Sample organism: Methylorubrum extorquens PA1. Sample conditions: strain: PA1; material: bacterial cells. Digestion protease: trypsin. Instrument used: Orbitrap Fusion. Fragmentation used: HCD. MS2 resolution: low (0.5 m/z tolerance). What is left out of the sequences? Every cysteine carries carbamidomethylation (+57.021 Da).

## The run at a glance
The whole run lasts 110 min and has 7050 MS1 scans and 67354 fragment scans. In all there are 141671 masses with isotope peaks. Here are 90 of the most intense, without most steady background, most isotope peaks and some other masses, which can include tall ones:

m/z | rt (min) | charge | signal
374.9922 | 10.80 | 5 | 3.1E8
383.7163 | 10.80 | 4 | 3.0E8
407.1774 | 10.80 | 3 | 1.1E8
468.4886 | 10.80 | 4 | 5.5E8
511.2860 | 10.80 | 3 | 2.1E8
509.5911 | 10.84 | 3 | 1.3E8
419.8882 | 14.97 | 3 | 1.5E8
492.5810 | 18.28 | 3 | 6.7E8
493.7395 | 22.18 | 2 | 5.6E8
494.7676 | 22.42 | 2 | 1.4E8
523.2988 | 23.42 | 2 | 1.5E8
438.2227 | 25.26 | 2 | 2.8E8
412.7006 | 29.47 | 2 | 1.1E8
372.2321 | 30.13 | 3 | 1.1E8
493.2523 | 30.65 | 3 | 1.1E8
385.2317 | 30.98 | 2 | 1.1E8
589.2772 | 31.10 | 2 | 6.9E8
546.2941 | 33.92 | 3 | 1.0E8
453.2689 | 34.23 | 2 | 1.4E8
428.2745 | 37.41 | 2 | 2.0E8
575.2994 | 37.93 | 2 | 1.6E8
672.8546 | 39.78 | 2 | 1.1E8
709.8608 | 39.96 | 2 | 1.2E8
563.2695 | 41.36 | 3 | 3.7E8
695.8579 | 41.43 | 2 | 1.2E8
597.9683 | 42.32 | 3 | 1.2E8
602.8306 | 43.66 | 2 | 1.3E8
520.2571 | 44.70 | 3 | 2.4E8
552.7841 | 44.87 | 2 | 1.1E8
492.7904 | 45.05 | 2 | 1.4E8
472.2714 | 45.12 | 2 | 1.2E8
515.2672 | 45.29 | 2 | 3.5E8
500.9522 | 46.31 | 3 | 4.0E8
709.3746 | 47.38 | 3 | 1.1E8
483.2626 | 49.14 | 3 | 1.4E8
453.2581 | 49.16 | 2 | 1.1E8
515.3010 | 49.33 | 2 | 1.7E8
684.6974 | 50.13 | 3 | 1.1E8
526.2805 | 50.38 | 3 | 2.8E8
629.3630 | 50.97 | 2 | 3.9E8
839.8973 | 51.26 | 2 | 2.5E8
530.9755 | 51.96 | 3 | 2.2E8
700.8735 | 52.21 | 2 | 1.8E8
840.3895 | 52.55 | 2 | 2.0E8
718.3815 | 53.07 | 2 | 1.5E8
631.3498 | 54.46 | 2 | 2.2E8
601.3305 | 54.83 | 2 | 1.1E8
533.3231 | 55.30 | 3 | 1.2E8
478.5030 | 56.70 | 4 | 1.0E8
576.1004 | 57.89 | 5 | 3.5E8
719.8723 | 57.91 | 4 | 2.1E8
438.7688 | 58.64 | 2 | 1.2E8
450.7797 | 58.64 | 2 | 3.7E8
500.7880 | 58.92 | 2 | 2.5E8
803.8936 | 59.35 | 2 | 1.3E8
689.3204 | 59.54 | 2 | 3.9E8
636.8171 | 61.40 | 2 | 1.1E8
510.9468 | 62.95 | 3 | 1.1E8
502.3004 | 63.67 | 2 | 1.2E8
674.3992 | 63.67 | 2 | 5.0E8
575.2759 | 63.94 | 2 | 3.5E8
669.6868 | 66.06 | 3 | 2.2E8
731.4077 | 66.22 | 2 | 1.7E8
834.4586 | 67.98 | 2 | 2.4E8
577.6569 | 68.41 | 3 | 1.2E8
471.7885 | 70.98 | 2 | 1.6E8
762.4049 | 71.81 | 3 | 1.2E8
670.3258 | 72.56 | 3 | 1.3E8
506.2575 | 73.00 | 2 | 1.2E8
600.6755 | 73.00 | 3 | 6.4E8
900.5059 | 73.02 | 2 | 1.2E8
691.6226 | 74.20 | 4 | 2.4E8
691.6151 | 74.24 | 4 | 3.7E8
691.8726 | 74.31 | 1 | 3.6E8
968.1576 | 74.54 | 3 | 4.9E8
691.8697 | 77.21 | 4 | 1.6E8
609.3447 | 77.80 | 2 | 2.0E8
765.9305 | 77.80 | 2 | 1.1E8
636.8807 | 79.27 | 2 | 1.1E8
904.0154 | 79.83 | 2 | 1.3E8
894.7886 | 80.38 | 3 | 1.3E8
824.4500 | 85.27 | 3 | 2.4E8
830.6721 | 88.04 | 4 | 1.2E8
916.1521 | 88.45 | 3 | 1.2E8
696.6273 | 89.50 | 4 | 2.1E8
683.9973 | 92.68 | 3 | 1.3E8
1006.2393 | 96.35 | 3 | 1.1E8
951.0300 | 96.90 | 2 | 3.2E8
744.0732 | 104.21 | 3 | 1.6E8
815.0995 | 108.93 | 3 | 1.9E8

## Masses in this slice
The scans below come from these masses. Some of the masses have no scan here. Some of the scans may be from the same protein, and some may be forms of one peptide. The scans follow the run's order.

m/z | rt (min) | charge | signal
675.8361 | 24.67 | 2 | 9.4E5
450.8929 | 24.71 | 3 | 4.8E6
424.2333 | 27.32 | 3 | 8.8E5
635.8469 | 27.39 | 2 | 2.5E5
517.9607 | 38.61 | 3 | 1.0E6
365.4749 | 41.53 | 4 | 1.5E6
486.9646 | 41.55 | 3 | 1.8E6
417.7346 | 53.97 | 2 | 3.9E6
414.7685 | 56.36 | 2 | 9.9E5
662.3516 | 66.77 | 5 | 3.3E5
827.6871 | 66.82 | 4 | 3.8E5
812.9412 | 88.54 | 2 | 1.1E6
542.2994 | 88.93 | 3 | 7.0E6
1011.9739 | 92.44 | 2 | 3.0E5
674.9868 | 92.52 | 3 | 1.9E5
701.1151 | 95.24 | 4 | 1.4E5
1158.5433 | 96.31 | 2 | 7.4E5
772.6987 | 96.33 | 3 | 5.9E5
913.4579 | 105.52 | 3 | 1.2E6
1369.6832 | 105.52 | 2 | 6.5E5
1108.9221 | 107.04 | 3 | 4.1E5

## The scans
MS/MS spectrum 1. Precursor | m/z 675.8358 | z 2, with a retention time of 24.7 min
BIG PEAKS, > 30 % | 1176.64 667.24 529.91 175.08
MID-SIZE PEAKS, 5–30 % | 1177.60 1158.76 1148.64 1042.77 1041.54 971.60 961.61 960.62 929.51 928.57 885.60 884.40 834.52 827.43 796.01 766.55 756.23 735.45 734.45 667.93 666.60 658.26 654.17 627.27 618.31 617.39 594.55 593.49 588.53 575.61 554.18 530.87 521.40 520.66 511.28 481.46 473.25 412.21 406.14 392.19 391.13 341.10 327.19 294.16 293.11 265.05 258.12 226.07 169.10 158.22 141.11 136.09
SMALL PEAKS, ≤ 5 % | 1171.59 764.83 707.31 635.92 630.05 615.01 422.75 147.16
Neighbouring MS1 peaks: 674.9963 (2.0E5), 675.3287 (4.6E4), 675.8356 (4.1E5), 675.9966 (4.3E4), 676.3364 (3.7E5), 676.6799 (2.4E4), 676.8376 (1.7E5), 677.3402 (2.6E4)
Sequence: YELTARPESER 99%
Ion assignments: 175.08: y1, 391.13: y3, 617.39: y5, 422.75: y7(2+), 473.25: y8(2+), 529.91: y9(2+), 594.55: y10(2+), 293.11: b2, 406.14: b3, 734.45: b6, 960.62: b8, 1176.64: b10, 158.22: y1-17, 827.43: y7-17, 928.57: y8-17, 1041.54: y9-17, 265.05: a2, 1148.64: a10, 667.24: precursor-18(2+), 392.19: y3 iso1, 618.31: y5 iso1, 735.45: b6 iso1, 929.51: y8-17 iso1, 961.61: b8 iso1, 1177.60: b10 iso1

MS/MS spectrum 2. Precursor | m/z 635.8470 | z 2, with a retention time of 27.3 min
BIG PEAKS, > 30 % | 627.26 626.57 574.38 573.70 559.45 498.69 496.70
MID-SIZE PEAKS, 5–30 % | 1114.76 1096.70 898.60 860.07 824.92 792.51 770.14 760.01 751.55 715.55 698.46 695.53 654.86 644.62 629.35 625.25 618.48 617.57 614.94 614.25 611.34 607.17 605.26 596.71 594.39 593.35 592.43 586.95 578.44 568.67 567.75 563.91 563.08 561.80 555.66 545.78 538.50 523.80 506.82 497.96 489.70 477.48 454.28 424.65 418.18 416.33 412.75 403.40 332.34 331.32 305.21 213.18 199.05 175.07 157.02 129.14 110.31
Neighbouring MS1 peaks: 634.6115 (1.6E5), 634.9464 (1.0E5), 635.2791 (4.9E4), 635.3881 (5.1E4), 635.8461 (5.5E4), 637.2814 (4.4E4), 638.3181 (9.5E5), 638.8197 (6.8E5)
Sequence: GSNPTVAALERR 99%
Ion assignments: 175.07: y1, 331.32: y2, 573.70: y4, 644.62: y5, 715.55: y6, 563.91: y10(2+), 698.46: b8, 1096.70: b11, 898.60: y8-17

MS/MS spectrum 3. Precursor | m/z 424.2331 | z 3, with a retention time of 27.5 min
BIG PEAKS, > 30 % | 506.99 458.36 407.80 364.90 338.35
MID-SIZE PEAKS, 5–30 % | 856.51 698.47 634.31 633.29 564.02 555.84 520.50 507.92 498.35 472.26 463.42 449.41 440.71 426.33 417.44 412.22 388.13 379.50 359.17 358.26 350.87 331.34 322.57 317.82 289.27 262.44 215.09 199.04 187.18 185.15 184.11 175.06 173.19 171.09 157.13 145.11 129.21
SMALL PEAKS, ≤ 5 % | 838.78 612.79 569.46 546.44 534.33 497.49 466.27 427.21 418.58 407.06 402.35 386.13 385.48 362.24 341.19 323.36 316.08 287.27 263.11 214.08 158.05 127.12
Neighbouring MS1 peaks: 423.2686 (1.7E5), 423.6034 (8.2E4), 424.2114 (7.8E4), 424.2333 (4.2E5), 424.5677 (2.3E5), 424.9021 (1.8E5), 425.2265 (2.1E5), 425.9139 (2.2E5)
Same neutral mass as scan 2, at another charge and at about the same time. The peaks in common include that scan's y1, y2 and y10(2+).
Sequence: GSNPTVAALERR 99%
Ion assignments: 175.06: y1, 331.34: y2, 358.26: y6(2+), 407.80: y7(2+), 458.36: y8(2+), 506.99: y9(2+), 338.35: y9(3+), 564.02: y10(2+), 145.11: b2, 449.41: y8-18(2+)

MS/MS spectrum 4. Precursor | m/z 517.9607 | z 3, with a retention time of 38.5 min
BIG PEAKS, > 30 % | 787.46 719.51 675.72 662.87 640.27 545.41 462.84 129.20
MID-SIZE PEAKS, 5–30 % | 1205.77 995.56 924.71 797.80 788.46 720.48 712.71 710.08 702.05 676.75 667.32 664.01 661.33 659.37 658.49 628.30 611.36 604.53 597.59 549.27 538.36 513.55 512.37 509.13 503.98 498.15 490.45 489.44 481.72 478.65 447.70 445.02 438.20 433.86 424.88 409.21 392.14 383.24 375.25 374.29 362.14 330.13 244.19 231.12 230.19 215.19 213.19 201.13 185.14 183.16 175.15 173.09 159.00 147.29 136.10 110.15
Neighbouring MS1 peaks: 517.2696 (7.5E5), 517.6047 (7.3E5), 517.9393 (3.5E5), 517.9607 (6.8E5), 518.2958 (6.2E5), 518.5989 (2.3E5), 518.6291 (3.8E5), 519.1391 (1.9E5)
Sequence: KVMVVAHELGLAER 99%
Ion assignments: 175.15: y1, 375.25: y3, 545.41: y5, 658.49: y6, 787.46: y7, 462.84: y8(2+), 995.56: y9, 597.59: y11(2+), 662.87: y12(2+), 712.71: y13(2+), 628.30: b6, 383.24: b7(2+), 447.70: b8(2+), 489.44: y9-18(2+), 374.29: b7-18(2+), 110.15: immonium H, 788.46: y7 iso1

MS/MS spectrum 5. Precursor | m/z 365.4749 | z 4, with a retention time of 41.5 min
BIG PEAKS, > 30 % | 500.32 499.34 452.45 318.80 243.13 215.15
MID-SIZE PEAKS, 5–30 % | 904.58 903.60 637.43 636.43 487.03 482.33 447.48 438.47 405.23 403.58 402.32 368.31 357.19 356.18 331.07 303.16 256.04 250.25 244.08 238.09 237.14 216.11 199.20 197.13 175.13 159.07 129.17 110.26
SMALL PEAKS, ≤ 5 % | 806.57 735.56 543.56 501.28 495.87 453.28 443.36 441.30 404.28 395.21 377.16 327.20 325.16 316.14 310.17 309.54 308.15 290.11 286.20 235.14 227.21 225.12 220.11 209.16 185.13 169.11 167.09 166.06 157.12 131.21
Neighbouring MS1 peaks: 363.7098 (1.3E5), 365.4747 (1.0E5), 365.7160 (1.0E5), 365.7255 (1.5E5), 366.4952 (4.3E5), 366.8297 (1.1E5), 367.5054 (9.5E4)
Sequence: LELLPSAVHPVKR 99%
Ion assignments: 175.13: y1, 303.16: y2, 402.32: y3, 499.34: y4, 250.25: y4(2+), 636.43: y5, 735.56: y6, 368.31: y6(2+), 806.57: y7, 447.48: y8(2+), 495.87: y9(2+), 243.13: b2, 356.18: b3, 327.20: b6(2+), 157.12: y1-18, 286.20: y2-17, 482.33: y4-17, 225.12: b2-18, 215.15: a2, 110.26: immonium H, 357.19: b3 iso1, 500.32: y4 iso1, 637.43: y5 iso1

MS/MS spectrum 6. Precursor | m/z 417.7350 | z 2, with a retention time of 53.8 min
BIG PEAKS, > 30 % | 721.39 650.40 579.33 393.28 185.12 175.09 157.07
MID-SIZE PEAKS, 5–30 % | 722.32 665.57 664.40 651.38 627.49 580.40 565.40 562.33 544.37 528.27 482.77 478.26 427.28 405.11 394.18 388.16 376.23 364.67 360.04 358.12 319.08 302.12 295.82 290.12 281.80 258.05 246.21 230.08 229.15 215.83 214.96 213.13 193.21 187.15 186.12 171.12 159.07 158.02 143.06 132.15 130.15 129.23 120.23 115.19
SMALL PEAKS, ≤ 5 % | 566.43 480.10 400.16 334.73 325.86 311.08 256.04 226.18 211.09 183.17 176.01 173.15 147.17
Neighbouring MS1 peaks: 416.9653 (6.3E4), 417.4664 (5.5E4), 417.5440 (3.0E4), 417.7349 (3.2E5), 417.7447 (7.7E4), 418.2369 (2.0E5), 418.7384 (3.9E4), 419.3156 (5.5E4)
Sequence: LAAWFAR 99%
Ion assignments: 175.09: y1, 246.21: y2, 393.28: y3, 579.33: y4, 290.12: y4(2+), 650.40: y5, 721.39: y6, 185.12: b2, 229.15: y2-17, 376.23: y3-17, 562.33: y4-17, 157.07: a2, 120.23: immonium F, 159.07: immonium W, 394.18: y3 iso1, 580.40: y4 iso1, 651.38: y5 iso1, 722.32: y6 iso1

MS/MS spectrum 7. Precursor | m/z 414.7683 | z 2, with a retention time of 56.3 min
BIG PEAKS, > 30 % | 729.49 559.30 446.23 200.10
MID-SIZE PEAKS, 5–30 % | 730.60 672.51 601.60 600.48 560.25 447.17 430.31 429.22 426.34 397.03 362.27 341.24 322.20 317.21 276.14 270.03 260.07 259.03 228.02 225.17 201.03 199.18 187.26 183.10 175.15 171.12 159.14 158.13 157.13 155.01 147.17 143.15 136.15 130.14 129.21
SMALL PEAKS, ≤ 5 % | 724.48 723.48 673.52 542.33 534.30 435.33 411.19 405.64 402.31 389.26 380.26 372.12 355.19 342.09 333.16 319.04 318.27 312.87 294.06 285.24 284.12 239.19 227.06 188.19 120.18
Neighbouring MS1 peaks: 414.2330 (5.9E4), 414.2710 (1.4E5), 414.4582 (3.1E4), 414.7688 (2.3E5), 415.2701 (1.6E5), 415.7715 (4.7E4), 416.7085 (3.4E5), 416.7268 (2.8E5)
Sequence: VGLLGLTR 99%
Ion assignments: 175.15: y1, 276.14: y2, 389.26: y3, 446.23: y4, 559.30: y5, 672.51: y6, 729.49: y7, 157.13: b2, 542.33: y5-17, 129.21: a2, 447.17: y4 iso1, 560.25: y5 iso1, 673.52: y6 iso1, 730.60: y7 iso1

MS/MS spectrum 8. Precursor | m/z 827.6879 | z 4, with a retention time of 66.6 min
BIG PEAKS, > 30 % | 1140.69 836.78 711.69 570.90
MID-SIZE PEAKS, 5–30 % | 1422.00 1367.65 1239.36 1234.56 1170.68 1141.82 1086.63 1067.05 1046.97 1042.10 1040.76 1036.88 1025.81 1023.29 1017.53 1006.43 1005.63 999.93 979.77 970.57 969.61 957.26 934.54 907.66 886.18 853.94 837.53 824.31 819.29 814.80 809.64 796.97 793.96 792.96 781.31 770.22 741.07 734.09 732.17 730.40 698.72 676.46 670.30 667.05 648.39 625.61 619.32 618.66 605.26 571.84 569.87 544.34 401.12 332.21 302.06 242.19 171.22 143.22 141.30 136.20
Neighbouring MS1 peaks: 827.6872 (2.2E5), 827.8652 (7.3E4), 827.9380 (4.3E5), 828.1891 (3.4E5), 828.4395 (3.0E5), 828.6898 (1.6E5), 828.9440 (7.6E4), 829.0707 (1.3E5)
Sequence: AVAAYLKDHPAVDWVSYPALPGQKGEALANR 90%
Ion assignments: 544.34: y5, 730.40: y7, 1140.69: y11, 570.90: y11(2+), 1422.00: y14, 711.69: y14(2+), 792.96: y15(2+), 836.78: y16(2+), 886.18: y17(2+), 1036.88: y19(2+), 171.22: b2, 242.19: b3, 969.61: b9, 676.46: b13(2+), 819.29: b15(2+), 143.22: a2, 136.20: immonium Y, 970.57: b9 iso1, 1141.82: y11 iso1

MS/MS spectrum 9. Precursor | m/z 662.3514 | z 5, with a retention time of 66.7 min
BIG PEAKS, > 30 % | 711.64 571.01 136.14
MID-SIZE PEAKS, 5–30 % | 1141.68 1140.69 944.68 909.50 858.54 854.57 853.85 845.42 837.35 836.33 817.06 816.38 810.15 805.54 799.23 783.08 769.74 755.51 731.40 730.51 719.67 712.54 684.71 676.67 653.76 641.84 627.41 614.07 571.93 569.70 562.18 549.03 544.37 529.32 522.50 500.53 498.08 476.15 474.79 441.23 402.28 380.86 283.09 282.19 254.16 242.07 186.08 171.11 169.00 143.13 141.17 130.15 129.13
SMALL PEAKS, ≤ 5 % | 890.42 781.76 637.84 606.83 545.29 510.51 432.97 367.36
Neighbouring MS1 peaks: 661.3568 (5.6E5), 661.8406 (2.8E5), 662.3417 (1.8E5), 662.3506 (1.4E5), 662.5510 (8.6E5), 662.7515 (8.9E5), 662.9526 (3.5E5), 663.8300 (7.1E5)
The same neutral mass as scan 8, in a different charge state and at about the same time. Shared peaks include scan 8's b2, b3, b13(2+), y5, y7, y11, y11(2+) and y14(2+).
Sequence: AVAAYLKDHPAVDWVSYPALPGQKGEALANR 99%
Ion assignments: 544.37: y5, 730.51: y7, 858.54: y8, 522.50: y10(2+), 1140.69: y11, 571.01: y11(2+), 627.41: y12(2+), 711.64: y14(2+), 171.11: b2, 242.07: b3, 676.67: b13(2+), 143.13: a2, 853.85: b16-18(2+) or b16-17(2+), 136.14: immonium Y, 1141.68: y11 iso1

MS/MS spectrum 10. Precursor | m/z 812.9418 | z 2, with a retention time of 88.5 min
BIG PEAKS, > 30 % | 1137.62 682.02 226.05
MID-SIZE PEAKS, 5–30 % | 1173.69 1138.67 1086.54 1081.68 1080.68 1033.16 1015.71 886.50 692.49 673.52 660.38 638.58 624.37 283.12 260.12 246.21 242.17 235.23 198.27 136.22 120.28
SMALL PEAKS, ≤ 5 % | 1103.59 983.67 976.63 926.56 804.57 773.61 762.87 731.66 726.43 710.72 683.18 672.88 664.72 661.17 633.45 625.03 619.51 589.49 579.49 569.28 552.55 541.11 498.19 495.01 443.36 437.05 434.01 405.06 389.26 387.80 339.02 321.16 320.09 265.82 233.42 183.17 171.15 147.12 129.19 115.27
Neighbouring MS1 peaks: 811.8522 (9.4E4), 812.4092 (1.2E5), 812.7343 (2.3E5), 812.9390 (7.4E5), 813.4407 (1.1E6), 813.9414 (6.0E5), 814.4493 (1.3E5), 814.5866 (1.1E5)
Sequence: YVPQGPGSIFTFALK 99%
Ion assignments: 147.12: y1, 260.12: y2, 579.49: y5, 726.43: y6, 926.56: y8, 983.67: y9, 1080.68: y10, 1137.62: y11, 682.02: y13(2+), 129.19: y1-18, 242.17: y2-18, 235.23: a2, 1081.68: y10 iso1, 1138.67: y11 iso1

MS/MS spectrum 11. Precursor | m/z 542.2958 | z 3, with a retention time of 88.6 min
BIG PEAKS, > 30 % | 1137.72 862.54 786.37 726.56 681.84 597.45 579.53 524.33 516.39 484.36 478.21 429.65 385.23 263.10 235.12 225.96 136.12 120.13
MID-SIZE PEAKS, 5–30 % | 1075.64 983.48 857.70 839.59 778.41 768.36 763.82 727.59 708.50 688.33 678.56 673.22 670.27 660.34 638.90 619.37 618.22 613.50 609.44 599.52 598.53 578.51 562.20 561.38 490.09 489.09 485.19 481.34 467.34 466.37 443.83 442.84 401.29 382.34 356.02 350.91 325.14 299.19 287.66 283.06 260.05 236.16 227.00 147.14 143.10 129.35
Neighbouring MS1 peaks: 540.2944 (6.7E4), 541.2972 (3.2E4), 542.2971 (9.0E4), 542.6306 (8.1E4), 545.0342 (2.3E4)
Same neutral mass as scan 10, at another charge and at about the same time. Recurring here: that scan's y1, y2, y5, y6, y9, y11 and y13(2+).
Sequence: YVPQGPGSIFTFALK 99%
Ion assignments: 147.14: y1, 260.05: y2, 478.21: y4, 579.53: y5, 726.56: y6, 839.59: y7, 983.48: y9, 1137.72: y11, 681.84: y13(2+), 263.10: b2, 786.37: b8, 561.38: y5-18, 708.50: y6-18, 768.36: b8-18, 638.90: b12-18(2+), 235.12: a2, 120.13: immonium F, 136.12: immonium Y, 727.59: y6 iso1

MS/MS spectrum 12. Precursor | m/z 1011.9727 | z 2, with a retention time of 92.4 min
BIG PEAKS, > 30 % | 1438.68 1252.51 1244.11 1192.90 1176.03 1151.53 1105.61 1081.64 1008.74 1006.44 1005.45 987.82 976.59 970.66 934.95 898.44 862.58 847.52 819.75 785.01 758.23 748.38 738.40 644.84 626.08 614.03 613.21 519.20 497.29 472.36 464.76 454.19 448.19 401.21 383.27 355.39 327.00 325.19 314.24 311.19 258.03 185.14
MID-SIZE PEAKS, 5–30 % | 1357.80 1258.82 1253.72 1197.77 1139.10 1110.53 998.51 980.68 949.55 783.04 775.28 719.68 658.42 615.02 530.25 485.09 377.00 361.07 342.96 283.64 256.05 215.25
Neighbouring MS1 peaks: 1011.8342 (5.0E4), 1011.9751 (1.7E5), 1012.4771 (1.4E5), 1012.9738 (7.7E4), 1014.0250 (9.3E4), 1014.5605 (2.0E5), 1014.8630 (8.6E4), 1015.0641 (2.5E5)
Sequence: IESALAWFEEQAEASGER 98%
Ion assignments: 361.07: y3, 448.19: y4, 519.20: y5, 847.52: y8, 976.59: y9, 1105.61: y10, 1252.51: y11, 1438.68: y12, 401.21: b4, 383.27: b4-18, 1357.80: b12-18, 215.25: a2, 719.68: y12(2+) or y7

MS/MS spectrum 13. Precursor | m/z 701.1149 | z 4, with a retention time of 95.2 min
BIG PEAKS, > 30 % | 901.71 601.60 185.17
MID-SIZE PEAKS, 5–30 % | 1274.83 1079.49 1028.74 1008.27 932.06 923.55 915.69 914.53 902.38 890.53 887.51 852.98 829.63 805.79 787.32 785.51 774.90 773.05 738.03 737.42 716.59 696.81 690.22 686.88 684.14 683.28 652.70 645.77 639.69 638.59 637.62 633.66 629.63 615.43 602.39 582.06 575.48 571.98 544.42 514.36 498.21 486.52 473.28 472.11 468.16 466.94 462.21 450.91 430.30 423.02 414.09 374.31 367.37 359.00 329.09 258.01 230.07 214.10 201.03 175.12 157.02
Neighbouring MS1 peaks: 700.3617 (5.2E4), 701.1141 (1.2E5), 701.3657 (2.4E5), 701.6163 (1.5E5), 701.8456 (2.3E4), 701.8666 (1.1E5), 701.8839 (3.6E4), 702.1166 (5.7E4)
Sequence: AIICESIVNPCATVMDIEGIAAVAKR 99%
Ion assignments: 175.12: y1, 374.31: y3, 473.28: y4, 544.42: y5, 615.43: y6, 785.51: y8, 914.53: y9, 514.36: y10(2+), 571.98: y11(2+), 686.88: y13(2+), 737.42: y14(2+), 773.05: y15(2+), 852.98: y16(2+), 901.71: y17(2+), 601.60: y17(3+), 1008.27: y19(2+), 185.17: b2, 787.32: b7, 430.30: a4, 696.81: precursor-18(4+), 915.69: y9 iso1

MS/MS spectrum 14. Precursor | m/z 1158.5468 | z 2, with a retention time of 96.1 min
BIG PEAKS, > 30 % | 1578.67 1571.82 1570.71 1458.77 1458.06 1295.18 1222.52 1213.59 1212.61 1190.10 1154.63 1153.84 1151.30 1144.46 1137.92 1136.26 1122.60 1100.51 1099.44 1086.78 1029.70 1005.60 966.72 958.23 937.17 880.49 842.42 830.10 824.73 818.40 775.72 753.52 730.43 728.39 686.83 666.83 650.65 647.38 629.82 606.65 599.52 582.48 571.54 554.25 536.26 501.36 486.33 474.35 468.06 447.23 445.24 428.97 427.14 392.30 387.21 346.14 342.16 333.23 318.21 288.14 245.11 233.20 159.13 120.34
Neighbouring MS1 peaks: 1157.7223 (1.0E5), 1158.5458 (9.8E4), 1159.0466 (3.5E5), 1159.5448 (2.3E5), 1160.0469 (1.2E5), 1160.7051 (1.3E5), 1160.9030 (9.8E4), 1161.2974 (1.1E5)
Sequence: FLGGSGQVIGGMICDAGTFDWK 90%
Ion assignments: 333.23: y2, 753.52: y6, 1099.44: y9, 1212.61: y10, 1570.71: y14, 318.21: b3, 647.38: b7, 728.39: b8-18, 233.20: a2, 159.13: immonium W, 1571.82: y14 iso1

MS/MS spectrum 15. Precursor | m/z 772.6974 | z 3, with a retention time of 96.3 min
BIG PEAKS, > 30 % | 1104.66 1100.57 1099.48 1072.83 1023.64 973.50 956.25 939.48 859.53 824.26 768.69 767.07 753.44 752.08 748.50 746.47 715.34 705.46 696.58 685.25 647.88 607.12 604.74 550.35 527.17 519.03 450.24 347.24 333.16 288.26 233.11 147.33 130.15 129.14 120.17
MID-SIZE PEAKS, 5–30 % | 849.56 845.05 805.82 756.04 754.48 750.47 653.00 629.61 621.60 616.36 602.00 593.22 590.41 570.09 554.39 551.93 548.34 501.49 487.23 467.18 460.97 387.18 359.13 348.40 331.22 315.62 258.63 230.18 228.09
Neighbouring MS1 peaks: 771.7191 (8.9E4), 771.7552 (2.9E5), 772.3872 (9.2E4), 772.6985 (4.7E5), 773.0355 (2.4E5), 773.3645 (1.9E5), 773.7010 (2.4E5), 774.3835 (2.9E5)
Same neutral mass as scan 14, in a different charge state and at about the same time. The peaks in common include that scan's y2, y6 and y9.
Sequence: FLGGSGQVIGGMICDAGTFDWK 99%
Ion assignments: 147.33: y1, 333.16: y2, 696.58: y5, 753.44: y6, 824.26: y7, 939.48: y8, 1099.48: y9, 746.47: b8, 859.53: b9, 973.50: b11, 487.23: b11(2+), 1104.66: b12, 129.14: y1-18, 233.11: a2, 767.07: precursor-18(3+), 120.17: immonium F, 1100.57: y9 iso1

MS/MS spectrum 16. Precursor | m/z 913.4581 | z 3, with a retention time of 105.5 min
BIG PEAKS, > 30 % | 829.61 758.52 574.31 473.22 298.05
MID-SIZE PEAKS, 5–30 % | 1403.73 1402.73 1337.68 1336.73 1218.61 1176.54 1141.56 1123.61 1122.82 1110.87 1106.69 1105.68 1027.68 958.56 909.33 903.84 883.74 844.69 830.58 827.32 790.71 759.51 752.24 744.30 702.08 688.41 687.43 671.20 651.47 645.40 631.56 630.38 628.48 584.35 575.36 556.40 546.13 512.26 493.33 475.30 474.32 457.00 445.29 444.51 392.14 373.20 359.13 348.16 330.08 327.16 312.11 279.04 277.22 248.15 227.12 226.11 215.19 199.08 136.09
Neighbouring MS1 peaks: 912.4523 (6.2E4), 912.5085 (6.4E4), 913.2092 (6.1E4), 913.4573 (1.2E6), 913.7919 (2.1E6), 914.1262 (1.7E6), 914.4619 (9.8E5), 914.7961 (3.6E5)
Sequence: YDLTPQFAADLTPEAFEAAITPQTK 99%
Ion assignments: 248.15: y2, 473.22: y4, 574.31: y5, 687.43: y6, 758.52: y7, 829.61: y8, 958.56: y9, 1105.68: y10, 1176.54: y11, 1402.73: y13, 702.08: y13(2+), 279.04: b2, 392.14: b3, 493.33: b4, 1336.73: b12, 556.40: y5-18, 1218.61: b11-17, 136.09: immonium Y, 474.32: y4 iso1, 575.36: y5 iso1, 688.41: y6 iso1, 759.51: y7 iso1, 830.58: y8 iso1, 1106.69: y10 iso1, 1403.73: y13 iso1

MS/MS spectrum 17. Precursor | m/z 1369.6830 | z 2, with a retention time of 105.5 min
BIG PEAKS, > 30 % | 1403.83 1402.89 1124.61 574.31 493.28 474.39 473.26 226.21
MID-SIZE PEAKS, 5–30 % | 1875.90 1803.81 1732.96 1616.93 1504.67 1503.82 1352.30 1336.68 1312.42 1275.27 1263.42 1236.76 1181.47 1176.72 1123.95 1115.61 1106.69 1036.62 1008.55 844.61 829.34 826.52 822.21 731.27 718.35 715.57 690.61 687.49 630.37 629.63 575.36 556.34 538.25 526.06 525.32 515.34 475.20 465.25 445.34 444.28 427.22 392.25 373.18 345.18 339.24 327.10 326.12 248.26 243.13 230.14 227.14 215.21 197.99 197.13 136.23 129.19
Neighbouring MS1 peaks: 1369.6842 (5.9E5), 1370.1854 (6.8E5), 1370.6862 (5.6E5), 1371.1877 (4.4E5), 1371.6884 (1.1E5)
The same neutral mass as scan 16, at another charge and at about the same time. Shared peaks include scan 16's b12, y2, y4, y5, y6, y8, y11 and y13.
Sequence: YDLTPQFAADLTPEAFEAAITPQTK 99%
Ion assignments: 248.26: y2, 473.26: y4, 574.31: y5, 687.49: y6, 829.34: y8, 1176.72: y11, 1402.89: y13, 1503.82: y14, 1616.93: y15, 1123.95: y21(2+), 392.25: b3, 493.28: b4, 718.35: b6, 1336.68: b12, 129.19: y1-18, 230.14: y2-18, 556.34: y5-18, 465.25: a4, 474.39: y4 iso1, 575.36: y5 iso1, 1403.83: y13 iso1, 1504.67: y14 iso1

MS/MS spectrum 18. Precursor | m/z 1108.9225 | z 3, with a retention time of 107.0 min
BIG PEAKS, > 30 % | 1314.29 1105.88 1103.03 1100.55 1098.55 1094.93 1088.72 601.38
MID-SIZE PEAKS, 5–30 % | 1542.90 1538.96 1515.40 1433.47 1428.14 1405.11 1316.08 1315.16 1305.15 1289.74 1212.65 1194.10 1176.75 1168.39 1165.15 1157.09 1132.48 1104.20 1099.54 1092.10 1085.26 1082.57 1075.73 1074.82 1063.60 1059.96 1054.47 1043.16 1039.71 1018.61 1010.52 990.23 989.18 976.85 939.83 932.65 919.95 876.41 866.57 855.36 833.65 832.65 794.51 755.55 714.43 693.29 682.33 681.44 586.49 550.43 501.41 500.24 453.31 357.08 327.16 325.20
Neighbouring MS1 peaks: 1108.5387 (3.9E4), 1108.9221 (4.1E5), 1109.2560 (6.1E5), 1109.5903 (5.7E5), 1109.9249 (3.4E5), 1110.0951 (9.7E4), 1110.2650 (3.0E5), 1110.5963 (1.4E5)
Sequence: AGLTQDLPPAATPGRFDEVVLISDFLTPLDR 90%
Ion assignments: 500.24: y4, 601.38: y5, 714.43: y6, 1063.60: y9, 1176.75: y10, 1289.74: y11, 866.57: y15(2+), 1094.93: y19(2+), 1428.14: y26(2+), 586.49: b6, 855.36: b17(2+), 919.95: b18(2+), 325.20: b4-18, 453.31: b5-18, 681.44: b7-18, 876.41: y24(3+) or b9-17, 1103.03: precursor-18(3+)

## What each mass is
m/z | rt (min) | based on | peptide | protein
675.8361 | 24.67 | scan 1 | YELTARPESER | Putative glutathione S-transferase (A0A2N9ANB3)
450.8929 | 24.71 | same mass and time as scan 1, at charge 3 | YELTARPESER | Putative glutathione S-transferase (A0A2N9ANB3)
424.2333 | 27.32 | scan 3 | GSNPTVAALERR | Aminotransferase class I/II-fold pyridoxal phosphate-dependent enzyme (A0AAX3W9V1)
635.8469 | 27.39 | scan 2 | GSNPTVAALERR | Aminotransferase class I/II-fold pyridoxal phosphate-dependent enzyme (A0AAX3W9V1)
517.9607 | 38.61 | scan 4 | KVMVVAHELGLAER | Putative glutathione S-transferase (A0A2N9ANB3)
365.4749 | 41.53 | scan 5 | LELLPSAVHPVKR | Putative glutathione S-transferase (A0A2N9ANB3)
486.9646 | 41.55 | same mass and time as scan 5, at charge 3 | LELLPSAVHPVKR | Putative glutathione S-transferase (A0A2N9ANB3)
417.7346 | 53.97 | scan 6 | LAAWFAR | Putative glutathione S-transferase (A0A2N9ANB3)
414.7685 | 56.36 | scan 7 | VGLLGLTR | DUF58 domain-containing protein (B7KU93)
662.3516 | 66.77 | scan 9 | AVAAYLKDHPAVDWVSYPALPGQKGEALANR | Aminotransferase class I/II-fold pyridoxal phosphate-dependent enzyme (A0AAX3W9V1)
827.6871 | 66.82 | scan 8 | AVAAYLKDHPAVDWVSYPALPGQKGEALANR | Aminotransferase class I/II-fold pyridoxal phosphate-dependent enzyme (A0AAX3W9V1)
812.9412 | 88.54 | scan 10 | YVPQGPGSIFTFALK | Aminotransferase class I/II-fold pyridoxal phosphate-dependent enzyme (A0AAX3W9V1)
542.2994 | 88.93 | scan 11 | YVPQGPGSIFTFALK | Aminotransferase class I/II-fold pyridoxal phosphate-dependent enzyme (A0AAX3W9V1)
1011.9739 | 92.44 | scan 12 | IESALAWFEEQAEASGER | a variant or close relative of Putative glutathione S-transferase (A0A2N9ANB3)
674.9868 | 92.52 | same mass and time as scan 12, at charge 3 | IESALAWFEEQAEASGER | a variant or close relative of Putative glutathione S-transferase (A0A2N9ANB3)
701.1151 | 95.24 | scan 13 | AIICESIVNPCATVMDIEGIAAVAKR | Aminotransferase class I/II-fold pyridoxal phosphate-dependent enzyme (A0AAX3W9V1)
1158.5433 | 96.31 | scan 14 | FLGGSGQVIGGMICDAGTFDWK | Aminotransferase class I/II-fold pyridoxal phosphate-dependent enzyme (A0AAX3W9V1)
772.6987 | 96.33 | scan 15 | FLGGSGQVIGGMICDAGTFDWK | Aminotransferase class I/II-fold pyridoxal phosphate-dependent enzyme (A0AAX3W9V1)
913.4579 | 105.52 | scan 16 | YDLTPQFAADLTPEAFEAAITPQTK | Aminotransferase class I/II-fold pyridoxal phosphate-dependent enzyme (A0AAX3W9V1)
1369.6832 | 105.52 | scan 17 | YDLTPQFAADLTPEAFEAAITPQTK | Aminotransferase class I/II-fold pyridoxal phosphate-dependent enzyme (A0AAX3W9V1)
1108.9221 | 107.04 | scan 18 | AGLTQDLPPAATPGRFDEVVLISDFLTPLDR | DUF58 domain-containing protein (B7KU93)

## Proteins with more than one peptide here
- Scans 1, 4, 5, 6 and 12: 5 peptides of Putative glutathione S-transferase (TK0001_2255, A0A2N9ANB3, Methylorubrum extorquens) or of its close relatives.
- Scans 2, 3, 8, 9, 10, 11, 13, 14, 15, 16 and 17: 6 peptides of Aminotransferase class I/II-fold pyridoxal phosphate-dependent enzyme (KEC54_17430, A0AAX3W9V1, Methylorubrum extorquens). These scans cover residues 62-73, 128-178, 212-233 and 307-352 of its 435 residues.
- Scans 7 and 18: 2 peptides of DUF58 domain-containing protein (Mchl_1735, B7KU93, Methylorubrum extorquens). These scans cover residues 141-148 and 168-198 of its 304 residues.